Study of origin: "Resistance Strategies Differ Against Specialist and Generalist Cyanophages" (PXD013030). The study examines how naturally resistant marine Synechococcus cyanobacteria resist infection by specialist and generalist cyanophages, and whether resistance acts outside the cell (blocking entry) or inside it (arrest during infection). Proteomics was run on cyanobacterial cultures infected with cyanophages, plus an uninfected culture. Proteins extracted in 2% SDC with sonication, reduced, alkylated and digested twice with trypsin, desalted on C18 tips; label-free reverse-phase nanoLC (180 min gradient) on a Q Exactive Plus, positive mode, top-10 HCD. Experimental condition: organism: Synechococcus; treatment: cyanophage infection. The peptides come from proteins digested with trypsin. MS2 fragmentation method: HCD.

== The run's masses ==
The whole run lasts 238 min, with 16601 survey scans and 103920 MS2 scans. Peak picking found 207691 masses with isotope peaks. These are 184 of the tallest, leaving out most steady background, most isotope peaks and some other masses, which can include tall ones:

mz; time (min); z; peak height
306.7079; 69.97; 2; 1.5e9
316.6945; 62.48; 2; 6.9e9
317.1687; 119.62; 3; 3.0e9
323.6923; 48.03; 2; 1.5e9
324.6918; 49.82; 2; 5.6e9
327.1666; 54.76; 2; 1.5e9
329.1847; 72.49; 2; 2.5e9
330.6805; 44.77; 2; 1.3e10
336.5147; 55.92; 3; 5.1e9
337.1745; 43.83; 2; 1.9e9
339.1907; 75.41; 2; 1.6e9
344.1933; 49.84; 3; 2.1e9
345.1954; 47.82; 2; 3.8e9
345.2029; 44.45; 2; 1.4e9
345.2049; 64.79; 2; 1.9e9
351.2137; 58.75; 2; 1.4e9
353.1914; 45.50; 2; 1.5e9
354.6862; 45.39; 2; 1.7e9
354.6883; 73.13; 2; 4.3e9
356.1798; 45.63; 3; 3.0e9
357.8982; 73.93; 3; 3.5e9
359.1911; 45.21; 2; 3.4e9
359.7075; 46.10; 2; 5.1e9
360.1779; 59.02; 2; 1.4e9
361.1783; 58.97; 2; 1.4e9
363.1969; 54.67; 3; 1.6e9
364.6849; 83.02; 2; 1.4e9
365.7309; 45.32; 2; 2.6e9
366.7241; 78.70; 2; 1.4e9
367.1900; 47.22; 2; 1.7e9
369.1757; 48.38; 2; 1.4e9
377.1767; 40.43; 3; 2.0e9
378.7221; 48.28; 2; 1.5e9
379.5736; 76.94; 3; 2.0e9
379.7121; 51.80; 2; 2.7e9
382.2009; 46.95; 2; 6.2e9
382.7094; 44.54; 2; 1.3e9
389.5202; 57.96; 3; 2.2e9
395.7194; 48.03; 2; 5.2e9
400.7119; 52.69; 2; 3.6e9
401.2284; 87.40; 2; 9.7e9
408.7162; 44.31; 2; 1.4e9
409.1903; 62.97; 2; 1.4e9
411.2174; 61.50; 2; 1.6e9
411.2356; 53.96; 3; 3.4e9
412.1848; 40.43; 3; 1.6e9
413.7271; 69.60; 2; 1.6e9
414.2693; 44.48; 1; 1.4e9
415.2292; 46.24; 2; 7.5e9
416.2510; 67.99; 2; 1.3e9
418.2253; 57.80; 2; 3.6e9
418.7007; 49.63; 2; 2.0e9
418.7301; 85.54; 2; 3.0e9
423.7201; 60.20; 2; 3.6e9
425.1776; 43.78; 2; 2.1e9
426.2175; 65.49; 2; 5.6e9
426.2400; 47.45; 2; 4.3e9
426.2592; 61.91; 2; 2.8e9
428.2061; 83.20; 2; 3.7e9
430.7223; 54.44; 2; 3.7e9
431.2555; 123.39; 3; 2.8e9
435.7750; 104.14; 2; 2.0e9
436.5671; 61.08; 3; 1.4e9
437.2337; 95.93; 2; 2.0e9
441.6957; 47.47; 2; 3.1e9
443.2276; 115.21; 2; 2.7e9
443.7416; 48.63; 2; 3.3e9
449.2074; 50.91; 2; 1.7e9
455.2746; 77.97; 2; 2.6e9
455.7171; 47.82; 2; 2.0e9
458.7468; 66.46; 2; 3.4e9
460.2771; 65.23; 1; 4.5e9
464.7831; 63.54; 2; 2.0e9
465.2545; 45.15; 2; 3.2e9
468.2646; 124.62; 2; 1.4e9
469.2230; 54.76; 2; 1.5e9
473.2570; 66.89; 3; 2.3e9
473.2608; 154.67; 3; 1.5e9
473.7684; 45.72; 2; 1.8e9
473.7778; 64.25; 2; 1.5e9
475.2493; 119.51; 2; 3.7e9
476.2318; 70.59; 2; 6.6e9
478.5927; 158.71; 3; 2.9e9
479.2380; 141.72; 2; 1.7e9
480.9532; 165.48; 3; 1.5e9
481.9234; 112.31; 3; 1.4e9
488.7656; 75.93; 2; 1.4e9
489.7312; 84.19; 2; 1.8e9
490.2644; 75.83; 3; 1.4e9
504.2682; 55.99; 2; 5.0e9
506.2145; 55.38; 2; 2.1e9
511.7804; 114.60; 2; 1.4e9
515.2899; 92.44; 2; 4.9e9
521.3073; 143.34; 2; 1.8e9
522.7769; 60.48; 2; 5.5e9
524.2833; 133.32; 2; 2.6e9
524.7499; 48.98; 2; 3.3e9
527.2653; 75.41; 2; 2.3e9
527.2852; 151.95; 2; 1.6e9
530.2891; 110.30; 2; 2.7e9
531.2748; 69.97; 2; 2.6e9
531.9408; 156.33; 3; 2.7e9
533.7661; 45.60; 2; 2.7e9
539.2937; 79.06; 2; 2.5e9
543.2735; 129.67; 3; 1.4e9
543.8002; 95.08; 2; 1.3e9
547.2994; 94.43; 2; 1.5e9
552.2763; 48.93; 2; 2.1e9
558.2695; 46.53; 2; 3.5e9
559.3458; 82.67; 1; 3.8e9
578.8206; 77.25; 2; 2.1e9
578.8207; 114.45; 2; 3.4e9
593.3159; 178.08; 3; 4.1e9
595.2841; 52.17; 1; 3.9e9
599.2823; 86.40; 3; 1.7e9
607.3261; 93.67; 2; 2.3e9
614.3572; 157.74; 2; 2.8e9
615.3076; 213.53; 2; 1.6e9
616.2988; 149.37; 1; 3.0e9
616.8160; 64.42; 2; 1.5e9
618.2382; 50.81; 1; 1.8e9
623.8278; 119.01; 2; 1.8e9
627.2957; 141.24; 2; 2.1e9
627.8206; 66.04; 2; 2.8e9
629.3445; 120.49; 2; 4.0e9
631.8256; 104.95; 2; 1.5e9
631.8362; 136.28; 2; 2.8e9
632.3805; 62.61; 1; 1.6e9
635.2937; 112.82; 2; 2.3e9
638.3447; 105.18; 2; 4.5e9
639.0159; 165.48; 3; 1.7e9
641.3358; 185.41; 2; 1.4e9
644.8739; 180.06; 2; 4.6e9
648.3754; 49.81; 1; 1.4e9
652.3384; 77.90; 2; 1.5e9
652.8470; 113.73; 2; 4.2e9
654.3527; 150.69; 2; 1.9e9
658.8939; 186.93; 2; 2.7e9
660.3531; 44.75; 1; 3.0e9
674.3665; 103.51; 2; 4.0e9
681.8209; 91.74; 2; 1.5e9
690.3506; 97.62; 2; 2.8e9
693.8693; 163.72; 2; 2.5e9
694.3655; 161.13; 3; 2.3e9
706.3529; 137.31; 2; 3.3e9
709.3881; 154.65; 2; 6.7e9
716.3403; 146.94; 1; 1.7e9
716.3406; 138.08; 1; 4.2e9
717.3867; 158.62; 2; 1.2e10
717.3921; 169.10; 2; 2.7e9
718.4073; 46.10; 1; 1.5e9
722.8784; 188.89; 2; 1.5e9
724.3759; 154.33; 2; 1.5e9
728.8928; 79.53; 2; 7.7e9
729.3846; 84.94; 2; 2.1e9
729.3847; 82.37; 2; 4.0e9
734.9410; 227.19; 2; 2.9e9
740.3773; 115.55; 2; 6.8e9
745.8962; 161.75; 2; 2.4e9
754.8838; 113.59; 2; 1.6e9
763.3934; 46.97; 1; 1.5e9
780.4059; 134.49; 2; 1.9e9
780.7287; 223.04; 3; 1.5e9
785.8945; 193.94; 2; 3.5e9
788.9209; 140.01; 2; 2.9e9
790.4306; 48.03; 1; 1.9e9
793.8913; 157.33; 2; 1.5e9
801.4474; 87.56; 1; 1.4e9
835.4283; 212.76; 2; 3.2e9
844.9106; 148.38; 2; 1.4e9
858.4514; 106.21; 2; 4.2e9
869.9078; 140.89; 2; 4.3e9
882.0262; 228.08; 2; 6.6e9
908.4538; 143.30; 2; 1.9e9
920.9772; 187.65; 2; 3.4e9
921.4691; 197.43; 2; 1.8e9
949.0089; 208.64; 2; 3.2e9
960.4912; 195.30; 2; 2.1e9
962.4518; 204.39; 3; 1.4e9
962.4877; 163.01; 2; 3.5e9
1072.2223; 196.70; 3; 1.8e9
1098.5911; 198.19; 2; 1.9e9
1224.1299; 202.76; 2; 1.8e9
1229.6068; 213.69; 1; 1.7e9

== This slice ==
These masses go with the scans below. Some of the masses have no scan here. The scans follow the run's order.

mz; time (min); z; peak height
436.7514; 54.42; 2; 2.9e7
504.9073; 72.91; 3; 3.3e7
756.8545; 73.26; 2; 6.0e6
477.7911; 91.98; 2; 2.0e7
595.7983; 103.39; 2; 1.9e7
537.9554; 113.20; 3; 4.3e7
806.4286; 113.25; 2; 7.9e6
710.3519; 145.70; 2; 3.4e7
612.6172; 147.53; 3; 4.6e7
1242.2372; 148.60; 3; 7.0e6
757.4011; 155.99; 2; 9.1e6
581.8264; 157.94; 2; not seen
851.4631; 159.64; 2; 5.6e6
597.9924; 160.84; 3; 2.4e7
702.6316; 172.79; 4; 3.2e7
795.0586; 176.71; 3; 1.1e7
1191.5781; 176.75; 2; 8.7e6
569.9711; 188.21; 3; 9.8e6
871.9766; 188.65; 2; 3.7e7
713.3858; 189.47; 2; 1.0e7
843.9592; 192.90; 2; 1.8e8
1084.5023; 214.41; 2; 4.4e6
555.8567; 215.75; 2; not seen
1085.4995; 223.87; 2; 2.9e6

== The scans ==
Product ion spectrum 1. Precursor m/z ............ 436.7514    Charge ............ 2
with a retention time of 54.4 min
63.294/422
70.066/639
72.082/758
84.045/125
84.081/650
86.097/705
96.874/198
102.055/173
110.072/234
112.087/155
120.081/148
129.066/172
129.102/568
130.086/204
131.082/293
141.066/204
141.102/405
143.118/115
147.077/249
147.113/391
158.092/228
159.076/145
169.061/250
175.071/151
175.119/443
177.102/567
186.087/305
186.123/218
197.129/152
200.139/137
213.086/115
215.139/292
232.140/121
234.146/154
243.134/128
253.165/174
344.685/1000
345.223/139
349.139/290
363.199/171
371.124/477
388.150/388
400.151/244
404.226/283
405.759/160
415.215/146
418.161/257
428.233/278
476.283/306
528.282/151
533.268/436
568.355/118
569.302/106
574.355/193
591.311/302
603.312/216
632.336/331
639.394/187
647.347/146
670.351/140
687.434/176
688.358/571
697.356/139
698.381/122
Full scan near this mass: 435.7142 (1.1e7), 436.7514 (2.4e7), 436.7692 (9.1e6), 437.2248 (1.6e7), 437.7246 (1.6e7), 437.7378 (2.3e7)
Rank 1: LREELGR
Match probability: 90%
Peak labels: 84.045: E-18 immonium | 86.097: L/I immonium | 102.055: E immonium | 112.087: R-17 immonium | 158.092: y1-17 | 175.119: y1 | 232.140: y2 | 253.165: b2-17 | 345.223: y3 | 428.233: precursor-17^2 | 528.282: b4 | 603.312: y5 | 698.381: b6

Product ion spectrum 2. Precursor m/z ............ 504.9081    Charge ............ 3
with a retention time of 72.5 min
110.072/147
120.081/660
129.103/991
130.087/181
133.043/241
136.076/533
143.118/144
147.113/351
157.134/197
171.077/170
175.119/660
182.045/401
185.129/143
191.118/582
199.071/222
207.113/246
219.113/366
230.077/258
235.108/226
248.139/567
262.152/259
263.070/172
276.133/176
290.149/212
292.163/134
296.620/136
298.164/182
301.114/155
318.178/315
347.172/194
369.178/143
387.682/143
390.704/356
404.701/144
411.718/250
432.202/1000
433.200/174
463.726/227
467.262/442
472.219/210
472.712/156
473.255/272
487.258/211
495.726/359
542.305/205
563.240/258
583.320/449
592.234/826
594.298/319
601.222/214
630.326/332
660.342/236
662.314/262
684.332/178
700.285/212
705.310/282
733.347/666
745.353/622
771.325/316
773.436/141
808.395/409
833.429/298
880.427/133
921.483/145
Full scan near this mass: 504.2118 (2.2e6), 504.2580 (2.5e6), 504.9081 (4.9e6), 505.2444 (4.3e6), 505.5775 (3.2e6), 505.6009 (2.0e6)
Rank 1: HKDELGGALC[Carbamidomethyl]PC[Carbamidomethyl]R
Match probability: 90%
Peak labels: 110.072: H immonium | 133.043: C(cam) immonium | 175.119: y1 | 296.620: y4^2 | 369.178: b7^2 | 404.701: b8^2 | 432.202: y3 | 592.234: y4 | 705.310: y5 | 808.395: b8 | 921.483: b9

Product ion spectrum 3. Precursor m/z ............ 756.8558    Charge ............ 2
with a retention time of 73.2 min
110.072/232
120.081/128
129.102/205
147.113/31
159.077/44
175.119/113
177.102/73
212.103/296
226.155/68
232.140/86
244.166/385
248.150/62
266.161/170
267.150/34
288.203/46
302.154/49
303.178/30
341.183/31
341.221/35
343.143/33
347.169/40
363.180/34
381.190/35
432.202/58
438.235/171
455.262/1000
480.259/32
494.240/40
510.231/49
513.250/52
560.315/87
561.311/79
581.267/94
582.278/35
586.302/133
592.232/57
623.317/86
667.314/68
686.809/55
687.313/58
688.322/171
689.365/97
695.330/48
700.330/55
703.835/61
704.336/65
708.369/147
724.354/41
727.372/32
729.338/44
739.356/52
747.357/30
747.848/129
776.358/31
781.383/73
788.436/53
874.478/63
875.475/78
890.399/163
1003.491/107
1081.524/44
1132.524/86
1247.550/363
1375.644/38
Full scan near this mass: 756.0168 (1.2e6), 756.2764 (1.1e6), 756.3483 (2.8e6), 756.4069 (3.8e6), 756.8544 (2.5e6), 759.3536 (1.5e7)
The same neutral mass as scan 2, at another charge. Recurring here: scan 2's y1, y3 and y4.
Rank 1: HKDELGGALC[Carbamidomethyl]PC[Carbamidomethyl]R
Match probability: 99%
Peak labels: 110.072: H immonium | 175.119: y1 | 248.150: b2-18 | 266.161: b2 | 363.180: b3-18 | 381.190: b3 | 432.202: y3 | 510.231: b4 | 581.267: b11-17^2 | 592.232: y4 | 623.317: b5 | 688.322: y12^2 | 747.848: precursor-18^2 | 776.358: y6 | 890.399: y8 | 1003.491: y9 | 1081.524: b10 | 1132.524: y10 | 1247.550: y11 | 1375.644: y12

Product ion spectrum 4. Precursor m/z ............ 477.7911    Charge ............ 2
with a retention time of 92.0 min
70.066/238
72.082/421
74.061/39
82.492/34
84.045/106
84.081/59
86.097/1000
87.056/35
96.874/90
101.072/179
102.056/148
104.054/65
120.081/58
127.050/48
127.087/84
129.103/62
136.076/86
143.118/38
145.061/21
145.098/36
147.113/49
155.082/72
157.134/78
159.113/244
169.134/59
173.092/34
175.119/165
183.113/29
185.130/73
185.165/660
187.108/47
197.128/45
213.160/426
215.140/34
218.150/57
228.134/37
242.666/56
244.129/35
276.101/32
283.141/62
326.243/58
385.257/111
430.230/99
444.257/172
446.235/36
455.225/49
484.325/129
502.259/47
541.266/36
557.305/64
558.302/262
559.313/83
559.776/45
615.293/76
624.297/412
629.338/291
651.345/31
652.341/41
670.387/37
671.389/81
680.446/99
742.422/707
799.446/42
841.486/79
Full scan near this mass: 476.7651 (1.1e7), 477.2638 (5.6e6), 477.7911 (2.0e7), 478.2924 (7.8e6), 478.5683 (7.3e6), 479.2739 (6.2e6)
Rank 1: IVLANPTAR
Match probability: 99%
Peak labels: 70.066: P immonium | 72.082: V immonium | 74.061: T immonium | 86.097: L/I immonium | 87.056: N immonium | 145.098: int(TA-28) | 157.134: int(LA-28) | 173.092: int(TA) | 175.119: y1 | 185.130: int(LA) | 185.165: a2 | 213.160: b2 | 326.243: b3 | 444.257: y4 | 558.302: y5 | 629.338: y6 | 742.422: y7 | 841.486: y8
Apparently also in the isolation window: GPQIGDPIR (2+), giving 155.082: b2 | 283.141: b3 | 385.257: y3 | 557.305: y5 | 670.387: y6

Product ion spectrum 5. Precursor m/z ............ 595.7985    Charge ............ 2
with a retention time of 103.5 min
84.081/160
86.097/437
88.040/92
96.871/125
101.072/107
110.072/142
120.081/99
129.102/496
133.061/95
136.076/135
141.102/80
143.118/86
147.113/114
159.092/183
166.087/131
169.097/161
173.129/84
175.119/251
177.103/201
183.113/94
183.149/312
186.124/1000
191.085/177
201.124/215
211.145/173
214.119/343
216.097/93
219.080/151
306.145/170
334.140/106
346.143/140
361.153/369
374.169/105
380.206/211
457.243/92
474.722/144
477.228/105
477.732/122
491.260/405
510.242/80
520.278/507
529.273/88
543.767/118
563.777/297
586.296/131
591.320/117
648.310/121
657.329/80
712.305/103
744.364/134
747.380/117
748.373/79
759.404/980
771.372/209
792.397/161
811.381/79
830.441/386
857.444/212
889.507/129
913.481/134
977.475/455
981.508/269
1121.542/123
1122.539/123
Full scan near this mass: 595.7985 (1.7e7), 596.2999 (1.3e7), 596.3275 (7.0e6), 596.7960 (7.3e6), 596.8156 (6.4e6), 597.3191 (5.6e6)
Rank 1: NVM[Oxidation]APAAPFEK
Match probability: 99%
Peak labels: 84.081: K-17 immonium | 120.081: F immonium | 129.102: y1-18 | 147.113: y1 | 186.124: a2 | 214.119: b2 | 361.153: b3 | 374.169: int(PFE) | 380.206: y7^2 | 520.278: y4 | 591.320: y5 | 759.404: y7 | 830.441: y8 | 913.481: y9-64 | 977.475: y9

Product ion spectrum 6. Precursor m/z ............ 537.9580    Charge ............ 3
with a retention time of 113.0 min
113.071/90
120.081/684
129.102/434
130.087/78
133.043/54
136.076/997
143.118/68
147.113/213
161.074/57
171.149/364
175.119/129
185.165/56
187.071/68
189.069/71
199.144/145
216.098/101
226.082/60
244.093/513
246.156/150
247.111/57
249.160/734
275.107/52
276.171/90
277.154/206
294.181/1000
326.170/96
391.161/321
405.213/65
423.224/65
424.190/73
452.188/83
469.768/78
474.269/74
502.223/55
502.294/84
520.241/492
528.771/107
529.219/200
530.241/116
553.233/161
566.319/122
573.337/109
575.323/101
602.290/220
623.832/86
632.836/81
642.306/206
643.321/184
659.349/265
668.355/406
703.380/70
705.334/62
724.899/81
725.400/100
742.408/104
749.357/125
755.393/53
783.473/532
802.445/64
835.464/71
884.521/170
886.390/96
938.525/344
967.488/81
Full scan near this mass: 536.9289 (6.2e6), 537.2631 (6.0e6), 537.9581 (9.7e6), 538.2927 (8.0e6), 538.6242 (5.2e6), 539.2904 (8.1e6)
Rank 1: YLADAGHTPIVVEAR
Match probability: 99%
Peak labels: 136.076: Y immonium | 175.119: y1 | 244.093: int(DAG) | 246.156: y2 | 249.160: a2 | 277.154: b2 | 474.269: y4 | 566.319: y11-18^2 | 573.337: y5 | 575.323: y11^2 | 623.832: y12-18^2 | 632.836: y12^2 | 659.349: y13-18^2 | 668.355: y13^2 | 724.899: y14^2 | 725.400: y14^2 iso1 | 783.473: y7 | 884.521: y8

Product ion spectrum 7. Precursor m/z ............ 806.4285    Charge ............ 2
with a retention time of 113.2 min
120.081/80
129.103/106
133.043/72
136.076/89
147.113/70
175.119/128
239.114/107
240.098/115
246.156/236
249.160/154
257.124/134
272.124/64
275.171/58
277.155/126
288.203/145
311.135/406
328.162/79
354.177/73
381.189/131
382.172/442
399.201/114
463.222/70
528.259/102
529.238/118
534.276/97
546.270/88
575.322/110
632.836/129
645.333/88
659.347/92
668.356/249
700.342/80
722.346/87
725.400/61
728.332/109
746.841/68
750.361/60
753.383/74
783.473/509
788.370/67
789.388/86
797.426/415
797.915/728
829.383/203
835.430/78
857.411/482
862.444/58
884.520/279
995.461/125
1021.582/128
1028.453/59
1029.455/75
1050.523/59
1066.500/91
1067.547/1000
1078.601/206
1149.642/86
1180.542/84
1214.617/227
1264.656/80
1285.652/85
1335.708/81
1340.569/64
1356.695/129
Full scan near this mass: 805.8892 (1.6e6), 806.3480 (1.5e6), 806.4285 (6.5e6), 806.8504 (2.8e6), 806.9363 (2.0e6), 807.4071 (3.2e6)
Same neutral mass as scan 6, at another charge and at about the same time. Recurring here: that scan's b2, y1, y2, y7, y8, y11^2, y12^2 and y13^2.
Rank 1: YLADAGHTPIVVEAR
Match probability: 99%
Peak labels: 136.076: Y immonium | 175.119: y1 | 239.114: int(HT) | 246.156: y2 | 249.160: a2 | 277.155: b2 | 463.222: b4 | 575.322: y11^2 | 632.836: y12^2 | 659.347: y13-18^2 | 668.356: y13^2 | 700.342: a7 | 728.332: b7 | 783.473: y7 | 797.426: precursor-18^2 | 797.915: precursor-17^2 | 829.383: b8 | 884.520: y8 | 1021.582: y9 | 1078.601: y10 | 1149.642: y11 | 1264.656: y12 | 1335.708: y13

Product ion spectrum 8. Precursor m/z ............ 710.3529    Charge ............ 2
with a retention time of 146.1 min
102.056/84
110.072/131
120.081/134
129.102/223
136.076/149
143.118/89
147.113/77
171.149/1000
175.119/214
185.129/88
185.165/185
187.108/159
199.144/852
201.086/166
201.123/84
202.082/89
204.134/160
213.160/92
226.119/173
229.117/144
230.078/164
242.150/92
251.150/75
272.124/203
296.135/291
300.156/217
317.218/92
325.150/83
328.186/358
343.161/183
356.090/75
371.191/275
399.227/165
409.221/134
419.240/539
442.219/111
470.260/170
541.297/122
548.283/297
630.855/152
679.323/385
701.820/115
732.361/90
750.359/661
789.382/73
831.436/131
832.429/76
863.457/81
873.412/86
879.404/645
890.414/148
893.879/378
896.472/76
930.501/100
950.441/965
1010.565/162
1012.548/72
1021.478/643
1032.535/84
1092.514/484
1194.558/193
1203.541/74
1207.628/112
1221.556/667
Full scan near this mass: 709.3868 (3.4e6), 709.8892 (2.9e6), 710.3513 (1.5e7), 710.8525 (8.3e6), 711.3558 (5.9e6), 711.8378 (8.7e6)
Rank 1: VVEAAAEAMEPFR
Match probability: 99%
Peak labels: 102.056: E immonium | 120.081: F immonium | 171.149: a2 | 175.119: y1 | 199.144: b2 | 201.086: int(EA) | 201.123: int(VE-28) | 229.117: int(VE) | 272.124: int(EAA) | 300.156: int(VEA) | 328.186: b3 | 343.161: int(EAAA) | 371.191: int(VEAA) | 399.227: b4 | 419.240: y3 | 470.260: b5 | 541.297: b6 | 548.283: y4 | 679.323: y5 | 750.359: y6 | 879.404: y7 | 950.441: y8 | 1021.478: y9 | 1092.514: y10 | 1203.541: y11-18 | 1221.556: y11

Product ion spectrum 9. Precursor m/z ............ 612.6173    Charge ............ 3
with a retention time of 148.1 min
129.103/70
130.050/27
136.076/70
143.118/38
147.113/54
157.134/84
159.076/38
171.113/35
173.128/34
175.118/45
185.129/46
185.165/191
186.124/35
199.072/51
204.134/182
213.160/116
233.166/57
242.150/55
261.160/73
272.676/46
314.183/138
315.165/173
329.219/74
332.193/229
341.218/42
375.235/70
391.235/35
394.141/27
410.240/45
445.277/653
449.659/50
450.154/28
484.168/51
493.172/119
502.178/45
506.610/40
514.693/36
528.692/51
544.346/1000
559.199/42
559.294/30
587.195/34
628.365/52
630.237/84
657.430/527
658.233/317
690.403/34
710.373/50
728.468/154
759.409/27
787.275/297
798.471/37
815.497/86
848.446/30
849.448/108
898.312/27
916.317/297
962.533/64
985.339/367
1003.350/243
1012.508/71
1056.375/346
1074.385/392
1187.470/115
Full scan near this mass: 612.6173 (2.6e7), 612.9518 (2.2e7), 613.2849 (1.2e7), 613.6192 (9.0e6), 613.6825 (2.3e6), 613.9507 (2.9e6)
Rank 1: not identified

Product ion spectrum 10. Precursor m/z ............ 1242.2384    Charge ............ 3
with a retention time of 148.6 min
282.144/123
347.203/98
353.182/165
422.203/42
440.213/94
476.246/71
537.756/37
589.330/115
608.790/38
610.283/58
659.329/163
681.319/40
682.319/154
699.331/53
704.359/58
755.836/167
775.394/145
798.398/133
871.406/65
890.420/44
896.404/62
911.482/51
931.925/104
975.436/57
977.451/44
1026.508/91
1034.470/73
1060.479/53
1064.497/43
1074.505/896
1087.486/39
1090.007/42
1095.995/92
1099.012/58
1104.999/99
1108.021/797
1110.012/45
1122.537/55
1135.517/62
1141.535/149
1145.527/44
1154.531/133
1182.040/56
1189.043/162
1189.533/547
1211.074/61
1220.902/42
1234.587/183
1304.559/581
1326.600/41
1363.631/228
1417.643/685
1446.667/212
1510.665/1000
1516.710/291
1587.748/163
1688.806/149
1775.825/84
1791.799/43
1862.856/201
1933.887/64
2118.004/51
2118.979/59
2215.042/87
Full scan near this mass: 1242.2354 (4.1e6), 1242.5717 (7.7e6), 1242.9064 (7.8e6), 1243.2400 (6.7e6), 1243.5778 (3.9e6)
Rank 1: M[Oxidation]QNLRPDYTVEM[Dioxidation]PPAASSTAVLDDPSDADLEATR
Match probability: 85%
Peak labels: 347.203: y3 | 476.246: y4 | 537.756: y10^2 | 589.330: y5 | 608.790: b10-18^2 | 659.329: b5 | 682.319: b11^2 | 704.359: y6 | 775.394: y7 | 871.406: b7 | 890.420: y8 | 896.404: b15^2 | 931.925: b16^2 | 975.436: b17^2 | 977.451: y9 | 1034.470: b8 | 1060.479: b19-18^2 | 1074.505: y10 | 1095.995: b20-18^2 | 1104.999: b20^2 | 1135.517: b9 | 1145.527: b21-18^2 | 1154.531: b21^2 | 1189.533: y11 | 1211.074: b22^2 | 1220.902: precursor-64^3 | 1234.587: b10 | 1304.559: y12 | 1363.631: b11 | 1417.643: y13 | 1516.710: y14 | 1587.748: y15 | 1688.806: y16 | 1775.825: y17 | 1791.799: b15 | 1862.856: precursor^2 | 1933.887: y19

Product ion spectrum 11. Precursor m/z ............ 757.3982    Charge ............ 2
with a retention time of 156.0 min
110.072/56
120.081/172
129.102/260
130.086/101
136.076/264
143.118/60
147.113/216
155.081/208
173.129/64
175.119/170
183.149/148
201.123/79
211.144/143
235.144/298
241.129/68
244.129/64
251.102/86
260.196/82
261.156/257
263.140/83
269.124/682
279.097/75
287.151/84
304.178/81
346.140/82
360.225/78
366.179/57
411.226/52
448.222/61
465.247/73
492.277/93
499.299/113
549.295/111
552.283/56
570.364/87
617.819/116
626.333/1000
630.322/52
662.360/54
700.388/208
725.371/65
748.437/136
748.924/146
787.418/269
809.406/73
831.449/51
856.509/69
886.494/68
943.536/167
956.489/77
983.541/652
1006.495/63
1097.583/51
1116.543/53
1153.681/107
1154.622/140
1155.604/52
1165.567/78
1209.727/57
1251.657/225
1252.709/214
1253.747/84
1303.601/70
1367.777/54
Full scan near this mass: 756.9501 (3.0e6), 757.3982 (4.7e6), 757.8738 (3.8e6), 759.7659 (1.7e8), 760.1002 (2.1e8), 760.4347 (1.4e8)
Rank 1: YVPGNPVSPDDLLK
Match probability: 99%
Peak labels: 129.102: y1-18 | 130.086: y1-17 | 136.076: Y immonium | 147.113: y1 | 155.081: int(PG) | 235.144: a2 | 260.196: y2 | 263.140: b2 | 269.124: int(PGN) | 366.179: int(PGNP) | 465.247: int(PGNPV) | 492.277: y9^2 | 549.295: y10^2 | 617.819: y12-17^2 | 626.333: y12^2 | 700.388: y6 | 787.418: y7 | 886.494: y8 | 983.541: y9 | 1097.583: y10 | 1251.657: y12

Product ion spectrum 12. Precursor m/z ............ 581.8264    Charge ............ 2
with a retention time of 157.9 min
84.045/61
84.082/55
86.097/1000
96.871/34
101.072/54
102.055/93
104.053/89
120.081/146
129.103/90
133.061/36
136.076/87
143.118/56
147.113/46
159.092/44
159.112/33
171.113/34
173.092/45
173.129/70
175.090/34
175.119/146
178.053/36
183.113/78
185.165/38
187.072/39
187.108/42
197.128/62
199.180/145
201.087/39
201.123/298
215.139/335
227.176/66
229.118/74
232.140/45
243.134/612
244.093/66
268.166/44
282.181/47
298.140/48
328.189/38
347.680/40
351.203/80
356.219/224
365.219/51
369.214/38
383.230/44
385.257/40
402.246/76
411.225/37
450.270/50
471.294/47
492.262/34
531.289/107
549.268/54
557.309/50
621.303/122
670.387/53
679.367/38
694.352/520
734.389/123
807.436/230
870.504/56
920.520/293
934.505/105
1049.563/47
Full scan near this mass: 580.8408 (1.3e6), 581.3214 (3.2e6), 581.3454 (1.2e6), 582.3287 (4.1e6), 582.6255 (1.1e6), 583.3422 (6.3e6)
Rank 1: LELIYEINR
Match probability: 99%
Peak labels: 84.045: E-18 immonium | 86.097: L/I immonium | 102.055: E immonium | 136.076: Y immonium | 175.119: y1 | 199.180: int(LI-28) | 215.139: a2 | 227.176: int(LI) | 243.134: b2 | 347.680: y5^2 | 356.219: b3 | 402.246: y3 | 531.289: y4 | 694.352: y5 | 807.436: y6 | 920.520: y7 | 1049.563: y8

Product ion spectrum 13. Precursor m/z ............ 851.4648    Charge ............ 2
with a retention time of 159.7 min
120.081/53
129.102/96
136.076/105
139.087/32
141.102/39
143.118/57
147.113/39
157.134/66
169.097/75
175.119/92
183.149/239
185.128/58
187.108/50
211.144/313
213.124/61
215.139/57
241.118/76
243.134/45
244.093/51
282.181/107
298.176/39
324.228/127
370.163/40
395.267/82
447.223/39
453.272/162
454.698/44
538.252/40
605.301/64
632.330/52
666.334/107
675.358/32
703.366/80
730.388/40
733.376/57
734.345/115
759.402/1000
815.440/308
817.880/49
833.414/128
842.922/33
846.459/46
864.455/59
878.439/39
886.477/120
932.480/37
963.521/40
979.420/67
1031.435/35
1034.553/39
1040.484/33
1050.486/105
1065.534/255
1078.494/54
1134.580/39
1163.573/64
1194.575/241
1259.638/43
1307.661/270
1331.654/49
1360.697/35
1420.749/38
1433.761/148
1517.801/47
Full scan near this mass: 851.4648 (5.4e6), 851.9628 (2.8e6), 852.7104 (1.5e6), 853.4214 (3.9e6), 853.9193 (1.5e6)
Rank 1: no confident match

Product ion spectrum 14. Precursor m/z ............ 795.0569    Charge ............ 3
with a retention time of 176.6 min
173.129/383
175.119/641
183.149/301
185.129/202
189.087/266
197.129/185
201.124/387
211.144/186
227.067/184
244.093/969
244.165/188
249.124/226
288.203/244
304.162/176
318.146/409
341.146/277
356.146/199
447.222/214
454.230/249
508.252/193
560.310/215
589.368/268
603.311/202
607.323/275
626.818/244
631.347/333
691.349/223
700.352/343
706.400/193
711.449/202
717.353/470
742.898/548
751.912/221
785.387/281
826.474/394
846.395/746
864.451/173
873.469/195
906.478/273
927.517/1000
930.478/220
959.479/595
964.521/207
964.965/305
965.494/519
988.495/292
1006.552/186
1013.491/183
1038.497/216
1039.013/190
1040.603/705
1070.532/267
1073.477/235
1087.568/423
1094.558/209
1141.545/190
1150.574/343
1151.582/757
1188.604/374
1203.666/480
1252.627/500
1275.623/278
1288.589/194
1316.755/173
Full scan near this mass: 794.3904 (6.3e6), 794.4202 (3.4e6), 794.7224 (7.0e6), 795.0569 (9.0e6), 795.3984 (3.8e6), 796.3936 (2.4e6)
Rank 1: DQPLPEELNASTQLENDALER at M+1
Match probability: 99%
Peak labels: 175.119: y1 | 227.067: b2-17 | 244.093: b2 | 304.162: y2 | 341.146: b3 | 356.146: int(PEE) | 454.230: b4 | 603.311: y5 | 717.353: y6 | 846.395: y7 | 959.479: y8 | 964.965: y17^2 | 1275.623: y11

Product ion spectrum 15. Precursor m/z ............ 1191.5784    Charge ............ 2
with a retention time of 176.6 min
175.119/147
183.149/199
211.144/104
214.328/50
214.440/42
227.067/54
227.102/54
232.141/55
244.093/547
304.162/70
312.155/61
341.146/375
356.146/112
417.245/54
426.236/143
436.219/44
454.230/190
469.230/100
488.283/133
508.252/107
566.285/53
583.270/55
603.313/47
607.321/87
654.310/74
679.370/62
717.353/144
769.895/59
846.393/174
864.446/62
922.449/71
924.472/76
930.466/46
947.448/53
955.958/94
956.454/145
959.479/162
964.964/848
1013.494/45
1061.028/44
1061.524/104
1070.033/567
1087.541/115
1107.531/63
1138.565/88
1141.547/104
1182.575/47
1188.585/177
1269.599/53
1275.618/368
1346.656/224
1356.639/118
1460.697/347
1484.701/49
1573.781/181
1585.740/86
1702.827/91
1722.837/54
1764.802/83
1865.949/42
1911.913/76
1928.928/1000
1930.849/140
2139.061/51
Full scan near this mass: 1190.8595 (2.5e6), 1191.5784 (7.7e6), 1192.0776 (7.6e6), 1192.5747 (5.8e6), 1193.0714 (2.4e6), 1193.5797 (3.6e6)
Rank 1: DQPLPEELNASTQLENDALER
Match probability: 99%
Peak labels: 175.119: y1 | 183.149: int(PL-28) | 211.144: int(PL) | 227.067: b2-17 | 227.102: int(PE) | 244.093: b2 | 304.162: y2 | 341.146: b3 | 356.146: int(PEE) | 417.245: y3 | 426.236: a4 | 436.219: b4-18 | 454.230: b4 | 469.230: int(LPEE) | 488.283: y4 | 566.285: int(PLPEE) | 583.270: int(PEELN) | 603.313: y5 | 654.310: int(PEELNA) | 679.370: int(PLPEEL) | 717.353: y6 | 846.393: y7 | 922.449: b8 | 955.958: y17-18^2 | 956.454: y17-17^2 | 959.479: y8 | 964.964: y17^2 | 1061.028: y19-18^2 | 1061.524: y19-17^2 | 1070.033: y19^2 | 1087.541: y9 | 1107.531: b10 | 1182.575: precursor-18^2 | 1188.585: y10 | 1275.618: y11 | 1346.656: y12 | 1460.697: y13 | 1573.781: y14 | 1702.827: y15 | 1928.928: y17 | 2139.061: y19

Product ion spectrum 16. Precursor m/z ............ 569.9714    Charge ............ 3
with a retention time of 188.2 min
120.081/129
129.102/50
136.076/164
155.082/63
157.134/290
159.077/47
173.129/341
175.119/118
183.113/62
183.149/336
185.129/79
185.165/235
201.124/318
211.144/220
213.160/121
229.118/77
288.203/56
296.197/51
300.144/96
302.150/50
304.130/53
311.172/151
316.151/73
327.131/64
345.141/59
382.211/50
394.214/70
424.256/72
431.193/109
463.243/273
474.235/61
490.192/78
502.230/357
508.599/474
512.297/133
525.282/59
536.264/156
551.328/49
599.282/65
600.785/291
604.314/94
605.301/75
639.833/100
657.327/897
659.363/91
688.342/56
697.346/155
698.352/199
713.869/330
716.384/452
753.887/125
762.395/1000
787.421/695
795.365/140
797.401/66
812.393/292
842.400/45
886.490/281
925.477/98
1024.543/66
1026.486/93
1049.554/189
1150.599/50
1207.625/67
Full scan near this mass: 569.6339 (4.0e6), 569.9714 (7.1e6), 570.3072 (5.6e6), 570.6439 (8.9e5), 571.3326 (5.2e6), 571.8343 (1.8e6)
Rank 1: AIPLLEYAPITQNSR + a sodium ion in place of a proton (+21.982 Da) (site open)
Match probability: 90%
Peak labels: 136.076: Y immonium | 157.134: a2 | 175.119: y1 | 185.129: b2 | 508.599: y13^3 | 600.785: y10^2 | 605.301: y5 | 657.327: y11^2 | 713.869: y12^2 | 753.887: y13-17^2 | 762.395: y13^2

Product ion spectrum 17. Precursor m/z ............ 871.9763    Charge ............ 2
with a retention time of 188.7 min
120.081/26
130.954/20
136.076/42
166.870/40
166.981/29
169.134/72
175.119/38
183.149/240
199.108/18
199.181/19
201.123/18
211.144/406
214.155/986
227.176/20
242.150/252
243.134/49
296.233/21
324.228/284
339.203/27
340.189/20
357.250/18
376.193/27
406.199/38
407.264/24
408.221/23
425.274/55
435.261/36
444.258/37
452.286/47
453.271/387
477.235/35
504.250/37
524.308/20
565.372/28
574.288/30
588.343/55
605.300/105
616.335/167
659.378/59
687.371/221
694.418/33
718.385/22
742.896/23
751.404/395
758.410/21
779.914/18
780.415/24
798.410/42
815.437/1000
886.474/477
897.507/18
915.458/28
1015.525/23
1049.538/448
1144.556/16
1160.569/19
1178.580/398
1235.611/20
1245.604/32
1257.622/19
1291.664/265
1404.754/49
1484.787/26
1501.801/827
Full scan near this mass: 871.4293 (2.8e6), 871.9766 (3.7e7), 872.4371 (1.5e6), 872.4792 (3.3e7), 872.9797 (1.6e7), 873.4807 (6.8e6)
Rank 1: [Carbamidomethyl]-AIPLLEYAPITQNSR
Match probability: 45%
Peak labels: 136.076: Y immonium | 175.119: y1 | 183.149: int(IP-28) | 199.181: int(LL-28) | 211.144: int(IP) | 214.155: a2 | 227.176: int(LL) | 242.150: b2 | 243.134: int(LE) | 324.228: int(IPL) | 339.203: b3 | 376.193: y3 | 406.199: int(LEY) | 408.221: y7^2 | 452.286: b4 | 453.271: int(PLLE) | 477.235: int(LEYA) | 504.250: y4 | 565.372: b5 | 605.300: y5 | 616.335: int(PLLEY) | 687.371: int(PLLEYA) | 694.418: b6 | 718.385: y6 | 742.896: y13-17^2 | 751.404: y13^2 | 798.410: y7-17 | 815.437: y7 | 886.474: y8 | 1049.538: y9 | 1160.569: y10-18 | 1178.580: y10 | 1291.664: y11 | 1404.754: y12 | 1484.787: y13-17 | 1501.801: y13

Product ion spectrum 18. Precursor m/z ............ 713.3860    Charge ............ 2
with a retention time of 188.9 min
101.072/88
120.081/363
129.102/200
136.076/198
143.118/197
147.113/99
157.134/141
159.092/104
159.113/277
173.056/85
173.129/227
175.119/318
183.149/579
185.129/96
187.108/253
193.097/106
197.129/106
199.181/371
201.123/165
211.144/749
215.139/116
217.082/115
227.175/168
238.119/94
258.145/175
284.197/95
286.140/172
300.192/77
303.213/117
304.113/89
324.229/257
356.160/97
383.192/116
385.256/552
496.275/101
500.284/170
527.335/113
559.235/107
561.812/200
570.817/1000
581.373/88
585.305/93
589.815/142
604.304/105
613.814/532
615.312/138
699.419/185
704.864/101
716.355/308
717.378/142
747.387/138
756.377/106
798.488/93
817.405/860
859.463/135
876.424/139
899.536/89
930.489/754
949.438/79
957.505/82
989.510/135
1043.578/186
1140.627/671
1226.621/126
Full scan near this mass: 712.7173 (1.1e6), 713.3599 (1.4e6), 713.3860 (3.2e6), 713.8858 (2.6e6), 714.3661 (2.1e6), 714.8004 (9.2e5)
Rank 1: DGLPLLTTDDPLR
Match probability: 99%
Peak labels: 173.056: b2 | 175.119: y1 | 183.149: int(LP-28) | 197.129: int(LT-18) | 199.181: int(LL-28) | 211.144: int(LP) | 215.139: int(LT) | 217.082: int(TD) | 227.175: int(LL) | 258.145: a3 | 286.140: b3 | 324.229: int(LPL) | 383.192: b4 | 385.256: y3 | 496.275: b5 | 500.284: y4 | 561.812: y10-18^2 | 570.817: y10^2 | 615.312: y5 | 704.864: precursor-17^2 | 716.355: y6 | 817.405: y7 | 930.489: y8 | 1043.578: y9 | 1140.627: y10

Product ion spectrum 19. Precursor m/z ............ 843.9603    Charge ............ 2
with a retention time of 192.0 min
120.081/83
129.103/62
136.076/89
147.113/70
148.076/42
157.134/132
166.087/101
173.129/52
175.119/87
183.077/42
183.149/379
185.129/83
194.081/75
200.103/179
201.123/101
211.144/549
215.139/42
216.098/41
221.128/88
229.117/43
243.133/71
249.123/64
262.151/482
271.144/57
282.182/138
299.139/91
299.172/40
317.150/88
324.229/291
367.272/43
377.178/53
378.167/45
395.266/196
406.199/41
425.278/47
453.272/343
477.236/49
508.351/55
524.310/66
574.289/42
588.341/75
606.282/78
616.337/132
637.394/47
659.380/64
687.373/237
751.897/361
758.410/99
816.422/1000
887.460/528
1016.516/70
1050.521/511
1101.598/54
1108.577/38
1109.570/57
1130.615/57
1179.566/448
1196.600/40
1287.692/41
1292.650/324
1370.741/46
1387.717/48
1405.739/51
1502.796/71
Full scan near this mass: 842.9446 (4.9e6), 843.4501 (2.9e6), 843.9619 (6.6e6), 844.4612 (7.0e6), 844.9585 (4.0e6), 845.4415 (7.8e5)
Compared with scan 16, the neutral mass is about 20.99 Da lighter. Recurring here: that scan's b2 and y1. Moved by the same mass, divided by the ion's charge: scan 16's y13^2 to 751.897.
Rank 1: AIPLLEYAPITQN[Deamidated]SR
Match probability: 99%
Peak labels: 136.076: Y immonium | 157.134: a2 | 175.119: y1 | 183.149: int(IP-28) | 185.129: b2 | 211.144: int(IP) | 215.139: int(IT) | 243.133: int(LE) | 262.151: y2 | 282.182: b3 | 324.229: int(IPL) | 367.272: a4 | 377.178: y3 | 395.266: b4 | 406.199: int(LEY) | 453.272: int(PLLE) | 477.236: int(LEYA) | 508.351: b5 | 606.282: y5 | 616.337: int(PLLEY) | 637.394: b6 | 687.373: int(PLLEYA) | 751.897: y13^2 | 816.422: y7 | 887.460: y8 | 1050.521: y9 | 1179.566: y10 | 1292.650: y11 | 1387.717: y12-18 | 1405.739: y12 | 1502.796: y13

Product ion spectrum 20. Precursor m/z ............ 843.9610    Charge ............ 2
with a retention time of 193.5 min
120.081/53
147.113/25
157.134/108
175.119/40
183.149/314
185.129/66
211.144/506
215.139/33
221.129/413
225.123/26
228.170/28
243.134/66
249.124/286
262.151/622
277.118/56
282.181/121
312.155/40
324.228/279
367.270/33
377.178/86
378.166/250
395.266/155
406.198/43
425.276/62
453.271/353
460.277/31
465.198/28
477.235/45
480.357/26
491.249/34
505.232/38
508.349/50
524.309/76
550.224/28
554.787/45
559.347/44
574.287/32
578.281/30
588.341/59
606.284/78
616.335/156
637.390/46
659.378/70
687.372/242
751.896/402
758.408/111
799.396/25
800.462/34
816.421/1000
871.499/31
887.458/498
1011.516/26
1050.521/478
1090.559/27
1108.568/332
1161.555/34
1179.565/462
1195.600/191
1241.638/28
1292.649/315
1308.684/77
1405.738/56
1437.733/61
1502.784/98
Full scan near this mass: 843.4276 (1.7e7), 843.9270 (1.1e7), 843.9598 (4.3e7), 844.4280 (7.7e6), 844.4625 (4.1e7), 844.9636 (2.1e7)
Same precursor as scan 19. The peaks in common include that scan's y7, y8, y9, y10, y11, y12, y13 and y13^2.
Rank 1: AIPLLEYAPITQN[Deamidated]SR
Match probability: 99%
Peak labels: 157.134: a2 | 175.119: y1 | 183.149: int(IP-28) | 185.129: b2 | 211.144: int(IP) | 215.139: int(IT) | 225.123: int(LE-18) | 243.134: int(LE) | 262.151: y2 | 282.181: b3 | 324.228: int(IPL) | 367.270: a4 | 377.178: y3 | 395.266: b4 | 406.198: int(LEY) | 453.271: int(PLLE) | 477.235: int(LEYA) | 480.357: a5 | 505.232: y4 | 508.349: b5 | 606.284: y5 | 616.335: int(PLLEY) | 637.390: b6 | 687.372: int(PLLEYA) | 751.896: y13^2 | 799.396: y7-17 | 800.462: b7 | 816.421: y7 | 871.499: b8 | 887.458: y8 | 1050.521: y9 | 1161.555: y10-18 | 1179.565: y10 | 1292.649: y11 | 1405.738: y12 | 1502.784: y13

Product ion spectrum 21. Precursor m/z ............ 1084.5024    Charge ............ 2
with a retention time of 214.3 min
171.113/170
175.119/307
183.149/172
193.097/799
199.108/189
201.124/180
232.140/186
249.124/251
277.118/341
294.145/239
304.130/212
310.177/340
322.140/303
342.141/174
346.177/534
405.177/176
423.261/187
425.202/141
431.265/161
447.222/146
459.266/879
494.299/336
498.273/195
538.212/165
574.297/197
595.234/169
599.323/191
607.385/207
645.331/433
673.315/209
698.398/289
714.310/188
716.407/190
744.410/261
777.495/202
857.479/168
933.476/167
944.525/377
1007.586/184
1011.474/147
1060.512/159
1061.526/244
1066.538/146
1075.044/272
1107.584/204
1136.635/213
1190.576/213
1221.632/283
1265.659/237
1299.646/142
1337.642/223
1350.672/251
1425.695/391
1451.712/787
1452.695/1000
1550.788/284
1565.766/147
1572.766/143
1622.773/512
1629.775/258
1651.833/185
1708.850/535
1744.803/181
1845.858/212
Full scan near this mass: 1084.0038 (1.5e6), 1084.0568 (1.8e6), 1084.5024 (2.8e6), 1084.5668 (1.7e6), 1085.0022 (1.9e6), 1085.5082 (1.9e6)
Rank 1: NGTSWGIDFEQMEQDGLLK
Match probability: 90%
Peak labels: 342.141: b4-18 | 933.476: y8 | 1061.526: y9 | 1190.576: y10 | 1337.642: y11 | 1452.695: y12 | 1565.766: y13 | 1622.773: y14

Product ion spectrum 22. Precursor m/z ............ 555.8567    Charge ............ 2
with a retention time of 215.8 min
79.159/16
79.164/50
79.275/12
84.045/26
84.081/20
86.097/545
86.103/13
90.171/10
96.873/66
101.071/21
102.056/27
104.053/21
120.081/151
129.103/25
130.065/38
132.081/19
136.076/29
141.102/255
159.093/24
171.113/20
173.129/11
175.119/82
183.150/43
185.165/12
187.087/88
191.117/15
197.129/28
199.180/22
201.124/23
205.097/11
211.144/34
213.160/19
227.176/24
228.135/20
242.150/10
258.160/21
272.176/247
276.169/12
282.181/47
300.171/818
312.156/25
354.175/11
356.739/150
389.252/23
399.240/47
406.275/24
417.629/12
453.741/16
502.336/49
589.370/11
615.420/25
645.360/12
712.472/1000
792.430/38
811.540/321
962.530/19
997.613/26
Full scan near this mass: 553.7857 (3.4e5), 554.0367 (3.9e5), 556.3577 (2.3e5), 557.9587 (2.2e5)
Rank 1: LWVPLLLTR
Match probability: 99%
Peak labels: 86.097: L/I immonium | 159.093: W immonium | 175.119: y1 | 183.150: int(PL-28) | 197.129: int(VP) | 199.180: int(LL-28) | 211.144: int(PL) | 227.176: int(LL) | 258.160: y2-18 | 272.176: a2 | 276.169: y2 | 300.171: b2 | 356.739: y6^2 | 389.252: y3 | 399.240: b3 | 406.275: y7^2 | 502.336: y4 | 615.420: y5 | 712.472: y6 | 811.540: y7 | 997.613: y8

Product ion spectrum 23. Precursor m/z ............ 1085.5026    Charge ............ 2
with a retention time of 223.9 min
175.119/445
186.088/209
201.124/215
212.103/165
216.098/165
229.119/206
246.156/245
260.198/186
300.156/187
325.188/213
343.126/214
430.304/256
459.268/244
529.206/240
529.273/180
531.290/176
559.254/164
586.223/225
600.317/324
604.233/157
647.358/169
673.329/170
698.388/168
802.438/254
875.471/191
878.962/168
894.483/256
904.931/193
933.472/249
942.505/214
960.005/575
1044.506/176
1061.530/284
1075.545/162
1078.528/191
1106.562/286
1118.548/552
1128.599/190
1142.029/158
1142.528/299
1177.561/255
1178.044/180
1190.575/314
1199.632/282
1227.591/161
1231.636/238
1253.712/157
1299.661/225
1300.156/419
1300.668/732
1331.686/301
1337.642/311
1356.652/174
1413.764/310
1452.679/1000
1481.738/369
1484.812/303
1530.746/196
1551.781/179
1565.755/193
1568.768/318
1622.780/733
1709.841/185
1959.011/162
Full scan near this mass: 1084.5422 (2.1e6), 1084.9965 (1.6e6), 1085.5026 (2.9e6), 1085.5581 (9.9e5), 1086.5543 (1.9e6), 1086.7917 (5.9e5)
Rank 1: N[Deamidated]GTSWGIDFEQMEQDGLLK at M+1
Match probability: 90%
Peak labels: 260.198: y2 | 343.126: b4-18 | 430.304: y4 | 529.206: b5-18 | 586.223: b6-18 | 604.233: b6 | 802.438: y7 | 904.931: y15^2 | 933.472: y8 | 1044.506: y9-17 | 1061.530: y9 | 1190.575: y10 | 1337.642: y11 | 1452.679: y12 | 1565.755: y13 | 1622.780: y14

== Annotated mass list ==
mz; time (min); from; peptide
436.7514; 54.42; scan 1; LREELGR
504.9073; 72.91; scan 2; HKDELGGALC[Carbamidomethyl]PC[Carbamidomethyl]R
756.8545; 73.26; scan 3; HKDELGGALC[Carbamidomethyl]PC[Carbamidomethyl]R
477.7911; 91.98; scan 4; IVLANPTAR
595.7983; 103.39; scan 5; NVM[Oxidation]APAAPFEK
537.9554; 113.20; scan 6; YLADAGHTPIVVEAR
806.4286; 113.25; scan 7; YLADAGHTPIVVEAR
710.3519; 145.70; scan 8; VVEAAAEAMEPFR
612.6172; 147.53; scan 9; unassigned
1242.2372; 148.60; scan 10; M[Oxidation]QNLRPDYTVEM[Dioxidation]PPAASSTAVLDDPSDADLEATR
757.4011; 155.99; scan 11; YVPGNPVSPDDLLK
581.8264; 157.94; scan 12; LELIYEINR
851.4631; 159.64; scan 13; unassigned
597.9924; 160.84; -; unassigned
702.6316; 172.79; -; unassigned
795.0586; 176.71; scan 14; DQPLPEELNASTQLENDALER at M+1
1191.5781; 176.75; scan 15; DQPLPEELNASTQLENDALER
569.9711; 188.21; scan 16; AIPLLEYAPITQNSR with a sodium ion in place of a proton (+21.982 Da) (unlocalised)
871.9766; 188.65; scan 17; [Carbamidomethyl]-AIPLLEYAPITQNSR (only a guess)
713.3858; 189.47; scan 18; DGLPLLTTDDPLR
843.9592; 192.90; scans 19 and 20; AIPLLEYAPITQN[Deamidated]SR
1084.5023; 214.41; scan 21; NGTSWGIDFEQMEQDGLLK
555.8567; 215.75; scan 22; LWVPLLLTR
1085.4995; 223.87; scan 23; N[Deamidated]GTSWGIDFEQMEQDGLLK at M+1